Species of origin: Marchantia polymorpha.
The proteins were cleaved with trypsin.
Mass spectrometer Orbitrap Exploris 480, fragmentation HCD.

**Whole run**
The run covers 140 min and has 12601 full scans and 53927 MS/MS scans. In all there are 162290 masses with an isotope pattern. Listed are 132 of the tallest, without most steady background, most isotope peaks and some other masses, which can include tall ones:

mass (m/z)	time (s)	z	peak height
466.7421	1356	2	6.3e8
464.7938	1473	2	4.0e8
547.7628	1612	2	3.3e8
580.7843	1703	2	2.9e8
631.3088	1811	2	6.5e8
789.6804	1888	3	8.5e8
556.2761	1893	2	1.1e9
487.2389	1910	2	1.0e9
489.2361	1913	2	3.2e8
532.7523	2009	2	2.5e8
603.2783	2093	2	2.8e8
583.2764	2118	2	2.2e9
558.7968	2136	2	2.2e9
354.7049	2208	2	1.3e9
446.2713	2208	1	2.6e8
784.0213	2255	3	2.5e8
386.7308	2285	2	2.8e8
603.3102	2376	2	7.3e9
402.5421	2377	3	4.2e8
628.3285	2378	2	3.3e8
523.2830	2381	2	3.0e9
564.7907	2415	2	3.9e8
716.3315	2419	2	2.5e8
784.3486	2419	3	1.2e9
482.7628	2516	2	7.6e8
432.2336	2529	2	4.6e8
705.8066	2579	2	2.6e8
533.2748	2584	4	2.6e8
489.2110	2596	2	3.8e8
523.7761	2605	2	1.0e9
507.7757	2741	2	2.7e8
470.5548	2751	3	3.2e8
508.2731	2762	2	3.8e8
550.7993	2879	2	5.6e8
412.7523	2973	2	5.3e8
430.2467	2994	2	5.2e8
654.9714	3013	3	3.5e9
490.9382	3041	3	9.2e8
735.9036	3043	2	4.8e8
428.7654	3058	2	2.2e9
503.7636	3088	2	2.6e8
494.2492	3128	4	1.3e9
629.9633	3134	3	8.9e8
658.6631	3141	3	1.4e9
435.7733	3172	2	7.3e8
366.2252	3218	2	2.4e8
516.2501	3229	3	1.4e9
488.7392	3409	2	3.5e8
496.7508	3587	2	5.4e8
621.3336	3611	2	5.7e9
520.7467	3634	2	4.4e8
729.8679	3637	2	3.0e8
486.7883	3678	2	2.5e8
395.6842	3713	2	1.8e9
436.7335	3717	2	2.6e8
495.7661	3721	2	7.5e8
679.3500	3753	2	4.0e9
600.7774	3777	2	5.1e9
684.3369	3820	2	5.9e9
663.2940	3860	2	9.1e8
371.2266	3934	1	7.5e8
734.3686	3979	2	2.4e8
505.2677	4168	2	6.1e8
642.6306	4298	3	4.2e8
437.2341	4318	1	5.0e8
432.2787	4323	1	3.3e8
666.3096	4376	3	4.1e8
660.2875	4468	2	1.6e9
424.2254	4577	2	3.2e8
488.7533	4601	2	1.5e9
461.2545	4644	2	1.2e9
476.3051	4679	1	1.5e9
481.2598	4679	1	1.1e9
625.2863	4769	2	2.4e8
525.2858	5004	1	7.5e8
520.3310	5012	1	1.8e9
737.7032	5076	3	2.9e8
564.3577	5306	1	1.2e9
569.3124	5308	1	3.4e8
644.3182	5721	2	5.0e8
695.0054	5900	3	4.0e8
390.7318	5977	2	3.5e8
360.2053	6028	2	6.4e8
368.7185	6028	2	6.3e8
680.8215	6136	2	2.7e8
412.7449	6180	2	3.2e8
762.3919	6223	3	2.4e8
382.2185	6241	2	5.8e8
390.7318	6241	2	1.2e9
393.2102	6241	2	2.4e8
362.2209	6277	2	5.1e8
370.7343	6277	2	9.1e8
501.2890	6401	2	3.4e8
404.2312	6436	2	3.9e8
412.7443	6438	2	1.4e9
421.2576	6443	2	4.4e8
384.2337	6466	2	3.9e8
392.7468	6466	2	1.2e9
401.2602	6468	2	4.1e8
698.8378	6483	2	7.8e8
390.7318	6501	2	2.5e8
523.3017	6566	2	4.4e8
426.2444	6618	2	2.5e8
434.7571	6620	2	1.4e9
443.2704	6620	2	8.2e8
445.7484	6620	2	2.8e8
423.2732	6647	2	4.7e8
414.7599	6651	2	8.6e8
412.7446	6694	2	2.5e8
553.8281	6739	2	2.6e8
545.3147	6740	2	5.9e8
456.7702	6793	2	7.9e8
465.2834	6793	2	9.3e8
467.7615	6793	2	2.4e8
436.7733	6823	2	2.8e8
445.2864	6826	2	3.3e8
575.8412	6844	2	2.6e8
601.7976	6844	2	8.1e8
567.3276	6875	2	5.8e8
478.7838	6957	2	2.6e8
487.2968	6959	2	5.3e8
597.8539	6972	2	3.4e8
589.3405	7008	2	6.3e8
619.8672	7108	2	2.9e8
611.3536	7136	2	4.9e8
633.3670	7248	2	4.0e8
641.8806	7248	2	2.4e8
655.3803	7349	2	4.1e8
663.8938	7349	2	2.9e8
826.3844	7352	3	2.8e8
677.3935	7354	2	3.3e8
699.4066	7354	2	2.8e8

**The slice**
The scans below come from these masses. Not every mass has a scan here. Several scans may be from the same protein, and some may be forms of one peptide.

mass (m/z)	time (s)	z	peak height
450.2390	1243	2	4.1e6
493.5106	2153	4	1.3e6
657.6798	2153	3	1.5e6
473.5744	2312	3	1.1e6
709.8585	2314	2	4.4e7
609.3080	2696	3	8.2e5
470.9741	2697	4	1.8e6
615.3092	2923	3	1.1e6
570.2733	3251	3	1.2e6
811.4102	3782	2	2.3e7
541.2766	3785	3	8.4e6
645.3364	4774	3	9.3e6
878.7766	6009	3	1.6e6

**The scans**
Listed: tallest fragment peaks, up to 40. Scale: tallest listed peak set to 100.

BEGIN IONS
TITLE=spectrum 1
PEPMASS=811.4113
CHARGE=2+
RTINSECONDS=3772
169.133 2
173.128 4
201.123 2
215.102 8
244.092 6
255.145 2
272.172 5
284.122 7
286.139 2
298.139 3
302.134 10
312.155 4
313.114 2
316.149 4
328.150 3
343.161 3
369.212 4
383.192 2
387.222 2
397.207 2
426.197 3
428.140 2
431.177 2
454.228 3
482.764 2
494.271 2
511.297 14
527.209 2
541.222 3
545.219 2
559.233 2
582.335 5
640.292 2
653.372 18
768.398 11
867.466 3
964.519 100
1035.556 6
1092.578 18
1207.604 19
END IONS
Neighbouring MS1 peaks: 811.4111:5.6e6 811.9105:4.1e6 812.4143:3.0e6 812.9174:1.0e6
Peak labels:
m/z 173.13: int. SI-CO
m/z 201.12: int. SI
m/z 215.10: b2
m/z 244.09: int. DGA
m/z 255.15: y2-NH3
m/z 272.17: y2
m/z 284.12: b3-H2O
m/z 286.14: int. IDG
m/z 298.14: int. DSI-H2O
m/z 302.13: b3
m/z 312.16: int. PVD
m/z 316.15: int. DSI
m/z 383.19: int. APVD
m/z 397.21: b4-H2O
m/z 431.18: int. DSID
m/z 454.23: int. PVDAA
m/z 482.76: y10++
m/z 494.27: y5-NH3
m/z 511.30: y5
m/z 582.34: y6
m/z 640.29: b7-H2O
m/z 653.37: y7
m/z 768.40: y8
m/z 867.47: y9
m/z 964.52: y10
m/z 1035.56: y11
m/z 1092.58: y12
m/z 1207.60: y13
Best hit: VDSIDGAPVDAAPAAPR
Estimated confidence: secure
Competing matches: -

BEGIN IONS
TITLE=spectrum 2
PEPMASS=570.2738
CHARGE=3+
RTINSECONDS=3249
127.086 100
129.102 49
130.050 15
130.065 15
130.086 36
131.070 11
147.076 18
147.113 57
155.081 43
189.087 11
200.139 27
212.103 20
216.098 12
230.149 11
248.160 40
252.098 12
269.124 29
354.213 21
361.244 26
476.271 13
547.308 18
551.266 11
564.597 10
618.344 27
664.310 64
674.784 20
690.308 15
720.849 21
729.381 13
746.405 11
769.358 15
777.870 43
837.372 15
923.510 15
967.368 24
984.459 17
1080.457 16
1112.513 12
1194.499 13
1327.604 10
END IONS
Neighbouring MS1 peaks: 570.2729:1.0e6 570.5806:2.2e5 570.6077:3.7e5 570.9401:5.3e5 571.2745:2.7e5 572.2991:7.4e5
Peak labels:
m/z 127.09: a2
m/z 129.10: y1-H2O
m/z 130.09: y1-NH3
m/z 147.11: y1
m/z 155.08: b2
m/z 212.10: int. PN
m/z 216.10: int. SQ
m/z 230.15: y2-H2O
m/z 248.16: y2
m/z 252.10: b3-NH3
m/z 269.12: b3
m/z 361.24: y3
m/z 476.27: y4
m/z 547.31: y5
m/z 551.27: y15+++
m/z 564.60: precursor-NH3+++
m/z 618.34: y6
m/z 664.31: y12++
m/z 720.85: y13++
m/z 729.38: y7-NH3
m/z 746.41: y7
m/z 769.36: y14-NH3++
m/z 777.87: y14++
m/z 984.46: y9
m/z 1112.51: y10
m/z 1327.60: y12
Best hit: GPNISQQSEQAADLTK, carrying a sodium ion in place of a proton (+21.982 Da) at an undetermined site
Estimated confidence: probable
Competing matches: -

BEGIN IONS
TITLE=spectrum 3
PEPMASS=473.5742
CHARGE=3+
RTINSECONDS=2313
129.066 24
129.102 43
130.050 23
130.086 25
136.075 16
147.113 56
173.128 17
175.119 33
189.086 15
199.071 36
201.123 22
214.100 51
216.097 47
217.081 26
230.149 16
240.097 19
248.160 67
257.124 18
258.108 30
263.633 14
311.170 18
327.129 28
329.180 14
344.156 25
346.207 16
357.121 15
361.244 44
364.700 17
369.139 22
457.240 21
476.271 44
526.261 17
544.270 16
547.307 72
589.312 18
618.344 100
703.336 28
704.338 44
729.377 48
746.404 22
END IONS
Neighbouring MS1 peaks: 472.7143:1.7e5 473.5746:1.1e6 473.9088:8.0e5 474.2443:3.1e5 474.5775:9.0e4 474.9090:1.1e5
Against scan 2, this peptide measures about 290.10 Da lighter. The peaks in common include scan 2's y1, y2, y3, y4, y5, y6 and y7.
Peak labels:
m/z 129.10: y1-H2O
m/z 130.09: y1-NH3
m/z 147.11: y1
m/z 173.13: a2
m/z 189.09: int. SE-CO
m/z 199.07: int. SE-H2O
m/z 201.12: b2
m/z 216.10: int. SQ
m/z 217.08: int. SE
m/z 230.15: y2-H2O
m/z 240.10: int. EQ-H2O
m/z 248.16: y2
m/z 257.12: int. QQ
m/z 258.11: int. EQ
m/z 311.17: b3-H2O
m/z 329.18: b3
m/z 344.16: int. SQQ
m/z 361.24: y3
m/z 364.70: y7-H2O++
m/z 457.24: b4
m/z 476.27: y4
m/z 526.26: b5-H2O
m/z 544.27: b5
m/z 547.31: y5
m/z 618.34: y6
m/z 729.38: y7-NH3
m/z 746.40: y7
Best hit: ISQQSEQAADLTK
Estimated confidence: secure
Competing matches: -

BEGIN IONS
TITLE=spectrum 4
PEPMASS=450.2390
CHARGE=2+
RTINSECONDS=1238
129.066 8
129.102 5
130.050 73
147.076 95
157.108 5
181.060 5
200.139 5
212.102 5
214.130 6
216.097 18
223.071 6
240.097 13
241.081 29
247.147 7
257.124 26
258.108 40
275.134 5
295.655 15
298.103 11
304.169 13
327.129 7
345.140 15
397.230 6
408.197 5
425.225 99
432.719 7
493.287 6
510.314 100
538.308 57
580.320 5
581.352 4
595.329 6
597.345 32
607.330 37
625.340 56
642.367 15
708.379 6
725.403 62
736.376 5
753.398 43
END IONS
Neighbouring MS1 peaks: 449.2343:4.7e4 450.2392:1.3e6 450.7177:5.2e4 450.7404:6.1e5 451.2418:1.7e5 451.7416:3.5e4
Peak labels:
m/z 129.07: y1-H2O
m/z 130.05: y1-NH3
m/z 147.08: y1
m/z 212.10: int. PN
m/z 214.13: b2
m/z 216.10: int. SQ
m/z 257.12: y2-H2O
m/z 258.11: y2-NH3
m/z 275.13: y2
m/z 304.17: b6-H2O++
m/z 345.14: y3-NH3
m/z 397.23: a4
m/z 408.20: b4-NH3
m/z 425.23: b4
m/z 510.31: a5
m/z 538.31: b5
m/z 597.35: a6
m/z 607.33: b6-H2O
m/z 625.34: b6
m/z 725.40: a7
m/z 736.38: b7-NH3
m/z 753.40: b7
Best hit: RGPNISQQ
Estimated confidence: secure
Competing matches: -

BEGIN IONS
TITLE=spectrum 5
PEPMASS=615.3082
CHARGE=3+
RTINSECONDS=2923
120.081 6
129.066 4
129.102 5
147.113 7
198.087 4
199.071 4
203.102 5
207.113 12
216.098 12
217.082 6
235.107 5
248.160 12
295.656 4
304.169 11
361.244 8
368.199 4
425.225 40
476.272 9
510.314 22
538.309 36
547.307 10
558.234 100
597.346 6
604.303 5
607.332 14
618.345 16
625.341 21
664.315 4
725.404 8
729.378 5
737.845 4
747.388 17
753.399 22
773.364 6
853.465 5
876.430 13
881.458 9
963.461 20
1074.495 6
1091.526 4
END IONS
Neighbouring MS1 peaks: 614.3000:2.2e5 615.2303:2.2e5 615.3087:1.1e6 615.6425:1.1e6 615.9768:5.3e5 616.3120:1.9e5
Against scan 3, the neutral mass is about 425.20 Da heavier. Recurring here: that scan's y1, y2, y3, y4, y5 and y6.
Peak labels:
m/z 129.10: y1-H2O
m/z 147.11: y1
m/z 198.09: int. SQ-H2O
m/z 199.07: int. SE-H2O
m/z 216.10: int. SQ
m/z 217.08: int. SE
m/z 248.16: y2
m/z 304.17: b6-H2O++
m/z 361.24: y3
m/z 368.20: b7-H2O++
m/z 425.23: b4
m/z 476.27: y4
m/z 510.31: a5
m/z 538.31: b5
m/z 547.31: y5
m/z 597.35: a6
m/z 607.33: b6-H2O
m/z 618.35: y6
m/z 625.34: b6
m/z 725.40: a7
m/z 729.38: y7-H2O
m/z 747.39: y7
m/z 753.40: b7
m/z 853.47: a8
m/z 876.43: y8
m/z 881.46: b8
m/z 963.46: y9
m/z 1074.50: y10-NH3
m/z 1091.53: y10
Best hit: RGPNISQQSEQ[Deamidated]AADLTK
Estimated confidence: secure
Competing matches: -

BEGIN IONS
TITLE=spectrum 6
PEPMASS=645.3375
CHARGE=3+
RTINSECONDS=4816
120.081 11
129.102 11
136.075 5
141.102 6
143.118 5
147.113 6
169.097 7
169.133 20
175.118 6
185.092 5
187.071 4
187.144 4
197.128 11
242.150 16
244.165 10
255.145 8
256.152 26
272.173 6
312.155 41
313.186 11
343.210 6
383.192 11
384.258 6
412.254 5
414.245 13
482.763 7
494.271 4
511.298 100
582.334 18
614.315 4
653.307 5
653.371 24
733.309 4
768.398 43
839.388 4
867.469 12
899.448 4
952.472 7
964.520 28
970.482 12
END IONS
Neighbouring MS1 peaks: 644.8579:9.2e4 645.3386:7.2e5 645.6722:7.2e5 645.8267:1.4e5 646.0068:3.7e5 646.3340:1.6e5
Relative to scan 1, the neutral mass is about 312.18 Da heavier. Shared peaks include that scan's y2, y5, y6, y7, y8, y9, y10 and y10++. Moved by the same mass: that scan's b3 to 614.32 (b7 here).
Peak labels:
m/z 141.10: int. AP-CO
m/z 169.10: int. AP
m/z 169.13: int. PV-CO
m/z 175.12: y1
m/z 187.07: int. DA
m/z 197.13: int. PV
m/z 242.15: b3
m/z 255.15: y2-NH3
m/z 256.15: y5++
m/z 272.17: y2
m/z 312.16: int. PVD
m/z 313.19: b4
m/z 343.21: y3
m/z 383.19: int. APVD
m/z 384.26: a5
m/z 412.25: b5
m/z 414.25: y4
m/z 482.76: y10++
m/z 494.27: y5-NH3
m/z 511.30: y5
m/z 582.33: y6
m/z 614.32: b7
m/z 653.37: y7
m/z 768.40: y8
m/z 867.47: y9
m/z 899.45: b10
m/z 952.47: b11-H2O
m/z 964.52: y10
m/z 970.48: b11
Best hit: AGIAVDSIDGAPVDAAPAAPR
Estimated confidence: secure
Competing matches: -

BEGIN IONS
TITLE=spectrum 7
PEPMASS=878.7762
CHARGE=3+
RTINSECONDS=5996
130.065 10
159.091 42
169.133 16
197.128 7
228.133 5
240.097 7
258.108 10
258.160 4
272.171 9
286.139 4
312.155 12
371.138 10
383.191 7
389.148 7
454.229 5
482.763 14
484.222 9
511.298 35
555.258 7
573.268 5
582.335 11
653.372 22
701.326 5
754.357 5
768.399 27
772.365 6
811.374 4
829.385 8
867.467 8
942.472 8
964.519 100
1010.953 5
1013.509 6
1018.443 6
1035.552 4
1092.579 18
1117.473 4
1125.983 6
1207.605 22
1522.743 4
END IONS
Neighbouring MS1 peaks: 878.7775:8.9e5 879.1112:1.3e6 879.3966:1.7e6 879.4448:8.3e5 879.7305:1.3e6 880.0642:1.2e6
Against scan 6, the neutral mass is about 700.32 Da heavier. Shared peaks include that scan's y2, y5, y6, y7, y8, y9, y10 and y10++. Moved by the same mass: that scan's b3 to 942.47 (b9 here), b4 to 1013.51 (b10 here).
Peak labels:
m/z 169.13: int. PV-CO
m/z 197.13: int. PV
m/z 240.10: b2-H2O
m/z 258.11: b2
m/z 272.17: y2
m/z 286.14: int. AVD
m/z 312.16: int. PVD
m/z 371.14: b3-H2O
m/z 383.19: int. APVD
m/z 389.15: b3
m/z 454.23: int. PVDAA
m/z 482.76: y10++
m/z 484.22: b4-H2O
m/z 511.30: y5
m/z 555.26: b5-H2O
m/z 573.27: b5
m/z 582.34: y6
m/z 653.37: y7
m/z 701.33: b6
m/z 754.36: b7-H2O
m/z 768.40: y8
m/z 772.37: b7
m/z 811.37: b8-H2O
m/z 829.39: b8
m/z 867.47: y9
m/z 942.47: b9
m/z 964.52: y10
m/z 1013.51: b10
m/z 1035.55: y11
m/z 1092.58: y12
m/z 1207.61: y13
m/z 1522.74: y16
Best hit: EQMLAQAGIAVDSIDGAPVDAAPAAPR
Estimated confidence: secure
Competing matches: -

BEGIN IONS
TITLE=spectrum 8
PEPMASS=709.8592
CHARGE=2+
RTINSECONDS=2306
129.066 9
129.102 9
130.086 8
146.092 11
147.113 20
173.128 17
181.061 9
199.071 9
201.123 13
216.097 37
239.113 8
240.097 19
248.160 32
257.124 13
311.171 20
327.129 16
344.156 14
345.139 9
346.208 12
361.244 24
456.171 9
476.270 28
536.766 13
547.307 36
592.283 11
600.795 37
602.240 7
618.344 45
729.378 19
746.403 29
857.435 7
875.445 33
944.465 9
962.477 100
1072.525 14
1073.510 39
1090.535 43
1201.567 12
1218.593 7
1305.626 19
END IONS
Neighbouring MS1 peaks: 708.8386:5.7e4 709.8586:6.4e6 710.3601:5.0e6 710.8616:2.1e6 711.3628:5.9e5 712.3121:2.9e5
The same neutral mass as scan 3, at another charge and at about the same time. Shared peaks include scan 3's b2, y1, y2, y3, y4, y5, y6 and y7.
Peak labels:
m/z 129.10: y1-H2O
m/z 130.09: y1-NH3
m/z 147.11: y1
m/z 173.13: a2
m/z 201.12: b2
m/z 216.10: int. SQ
m/z 248.16: y2
m/z 257.12: int. QQ
m/z 311.17: b3-H2O
m/z 327.13: int. QSE-H2O
m/z 344.16: int. SQQ
m/z 345.14: int. QSE
m/z 361.24: y3
m/z 476.27: y4
m/z 536.77: y10-H2O++
m/z 547.31: y5
m/z 600.80: y11-H2O++
m/z 618.34: y6
m/z 729.38: y7-NH3
m/z 746.40: y7
m/z 857.44: y8-H2O
m/z 875.45: y8
m/z 944.47: y9-H2O
m/z 962.48: y9
m/z 1072.53: y10-H2O
m/z 1073.51: y10-NH3
m/z 1090.54: y10
m/z 1201.57: y11-NH3
m/z 1218.59: y11
m/z 1305.63: y12
Best hit: ISQQSEQAADLTK
Estimated confidence: secure
Competing matches: -

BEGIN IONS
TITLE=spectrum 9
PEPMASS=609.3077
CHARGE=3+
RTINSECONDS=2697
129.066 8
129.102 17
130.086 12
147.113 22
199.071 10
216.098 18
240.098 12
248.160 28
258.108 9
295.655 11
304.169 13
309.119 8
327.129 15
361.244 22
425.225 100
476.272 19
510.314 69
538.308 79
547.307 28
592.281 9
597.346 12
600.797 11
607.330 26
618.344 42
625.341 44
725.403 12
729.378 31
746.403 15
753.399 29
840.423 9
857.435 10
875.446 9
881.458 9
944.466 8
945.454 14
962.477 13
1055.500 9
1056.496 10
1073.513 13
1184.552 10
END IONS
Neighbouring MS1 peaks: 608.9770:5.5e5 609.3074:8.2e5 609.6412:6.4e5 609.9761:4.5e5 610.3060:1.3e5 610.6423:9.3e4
Against scan 5, the neutral mass is about 18.00 Da lighter. Recurring here: that scan's b6, b7, y1, y2, y3, y4, y5 and y6. Moved by the same mass: scan 5's y10 to 1073.51.
Peak labels:
m/z 129.10: y1-H2O
m/z 130.09: y1-NH3
m/z 147.11: y1
m/z 199.07: int. Q[Ammonia-loss]S
m/z 216.10: int. SQ
m/z 240.10: int. QQ[Ammonia-loss]
m/z 248.16: y2
m/z 258.11: int. EQ
m/z 304.17: b6-H2O++
m/z 309.12: int. SQQ[Ammonia-loss]-H2O
m/z 327.13: int. SQQ[Ammonia-loss]
m/z 361.24: y3
m/z 425.23: b4
m/z 476.27: y4
m/z 510.31: a5
m/z 538.31: b5
m/z 547.31: y5
m/z 592.28: y11-H2O++
m/z 597.35: a6
m/z 607.33: b6-H2O
m/z 618.34: y6
m/z 625.34: b6
m/z 725.40: a7
m/z 729.38: y7-NH3
m/z 746.40: y7
m/z 753.40: b7
m/z 857.44: y8-H2O
m/z 875.45: y8
m/z 944.47: y9-H2O
m/z 945.45: y9-NH3
m/z 962.48: y9
m/z 1055.50: y10-H2O
m/z 1056.50: y10-H2O M+1
m/z 1073.51: y10
m/z 1184.55: y11-NH3
Best hit: RGPNISQQ[Ammonia-loss]SEQAADLTK
Estimated confidence: favoured
Competing matches: -

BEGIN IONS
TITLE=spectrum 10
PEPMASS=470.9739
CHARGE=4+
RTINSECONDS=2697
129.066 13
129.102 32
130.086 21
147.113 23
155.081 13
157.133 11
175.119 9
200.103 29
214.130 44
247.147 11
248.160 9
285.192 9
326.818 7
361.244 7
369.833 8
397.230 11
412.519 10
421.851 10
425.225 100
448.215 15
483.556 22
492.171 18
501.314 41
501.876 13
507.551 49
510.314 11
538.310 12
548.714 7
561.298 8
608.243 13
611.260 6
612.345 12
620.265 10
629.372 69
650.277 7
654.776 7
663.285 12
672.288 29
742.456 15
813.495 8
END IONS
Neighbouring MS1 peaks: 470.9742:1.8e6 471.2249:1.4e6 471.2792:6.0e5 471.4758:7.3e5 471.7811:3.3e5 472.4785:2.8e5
Peak labels:
m/z 129.10: y1-H2O
m/z 130.09: y1-NH3
m/z 147.11: y1
m/z 214.13: b2
m/z 248.16: y2
m/z 361.24: y3
m/z 397.23: a4
m/z 425.23: b4
m/z 510.31: a5
m/z 538.31: b5
m/z 620.27: y11-NH3++
m/z 663.29: y12-H2O++
m/z 672.29: y12++
Best hit: RGPNISQQSEQAADLTK with a calcium ion in place of two protons (+37.947 Da); the site is not settled
Estimated confidence: uncertain
Competing matches: -

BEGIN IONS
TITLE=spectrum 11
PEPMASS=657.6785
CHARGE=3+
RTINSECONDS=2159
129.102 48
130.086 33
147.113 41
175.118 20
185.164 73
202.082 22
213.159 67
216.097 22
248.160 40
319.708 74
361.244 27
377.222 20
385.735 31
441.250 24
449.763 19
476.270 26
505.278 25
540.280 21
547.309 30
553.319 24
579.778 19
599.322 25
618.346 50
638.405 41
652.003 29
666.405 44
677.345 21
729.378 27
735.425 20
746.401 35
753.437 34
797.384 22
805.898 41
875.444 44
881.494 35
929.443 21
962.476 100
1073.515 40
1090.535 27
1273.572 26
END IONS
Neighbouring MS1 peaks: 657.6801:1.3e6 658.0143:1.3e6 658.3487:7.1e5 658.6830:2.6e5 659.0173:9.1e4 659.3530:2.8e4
Compared with scan 8, the neutral mass is about 552.31 Da heavier. Recurring here: scan 8's y3, y4, y5, y6, y7, y8, y9 and y10. Shifted by that mass: scan 8's b2 to 753.44 (b7 here).
Peak labels:
m/z 129.10: y1-H2O
m/z 130.09: y1-NH3
m/z 147.11: y1
m/z 216.10: int. SQ
m/z 248.16: y2
m/z 361.24: y3
m/z 377.22: b7++
m/z 441.25: b8++
m/z 476.27: y4
m/z 505.28: b9++
m/z 540.28: b10-NH3++
m/z 547.31: y5
m/z 553.32: b5
m/z 618.35: y6
m/z 638.41: a6
m/z 652.00: precursor-NH3+++
m/z 666.41: b6
m/z 677.35: b12++
m/z 729.38: y7-NH3
m/z 735.43: b7-H2O
m/z 746.40: y7
m/z 753.44: b7
m/z 797.38: b15-NH3++
m/z 805.90: b15++
m/z 875.44: y8
m/z 881.49: b8
m/z 962.48: y9
m/z 1073.52: y10-NH3
m/z 1090.54: y10
Best hit: KRGPNISQQSEQAADLTK
Estimated confidence: secure
Competing matches: -

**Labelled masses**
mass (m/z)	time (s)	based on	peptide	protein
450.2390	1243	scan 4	RGPNISQQ	Eukaryotic translation initiation factor 5B (A0A176VVP8)
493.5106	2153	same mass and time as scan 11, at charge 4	KRGPNISQQSEQAADLTK	Eukaryotic translation initiation factor 5B (A0A176VVP8)
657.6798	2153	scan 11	KRGPNISQQSEQAADLTK	Eukaryotic translation initiation factor 5B (A0A176VVP8)
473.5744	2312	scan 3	ISQQSEQAADLTK	Eukaryotic translation initiation factor 5B (A0A176VVP8)
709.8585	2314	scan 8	ISQQSEQAADLTK	Eukaryotic translation initiation factor 5B (A0A176VVP8)
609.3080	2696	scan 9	RGPNISQQ[Ammonia-loss]SEQAADLTK (uncertain)	Eukaryotic translation initiation factor 5B (A0A176VVP8), if the peptide is right
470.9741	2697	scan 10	RGPNISQQSEQAADLTK + a calcium ion in place of two protons (+37.947 Da) (site open) (only a guess)	Eukaryotic translation initiation factor 5B (A0A176VVP8), if the peptide is right
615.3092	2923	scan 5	RGPNISQQSEQ[Deamidated]AADLTK	Eukaryotic translation initiation factor 5B (A0A176VVP8)
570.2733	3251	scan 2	GPNISQQSEQAADLTK + a sodium ion in place of a proton (+21.982 Da) (site open)	Eukaryotic translation initiation factor 5B (A0A176VVP8)
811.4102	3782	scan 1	VDSIDGAPVDAAPAAPR	Eukaryotic translation initiation factor 5B (A0A176VVP8)
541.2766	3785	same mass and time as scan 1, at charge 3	VDSIDGAPVDAAPAAPR	Eukaryotic translation initiation factor 5B (A0A176VVP8)
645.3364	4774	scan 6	AGIAVDSIDGAPVDAAPAAPR	Eukaryotic translation initiation factor 5B (A0A176VVP8)
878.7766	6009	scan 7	EQMLAQAGIAVDSIDGAPVDAAPAAPR	Eukaryotic translation initiation factor 5B (A0A176VVP8)

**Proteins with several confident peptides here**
- Scans 1, 2, 3, 4, 5, 6, 7, 8 and 11: 8 peptides of Eukaryotic translation initiation factor 5B (AXG93_4242s1090, A0A176VVP8). These scans cover residues 702-728 and 738-755 of its 1601 residues. Scans 9 and 10 may belong here too.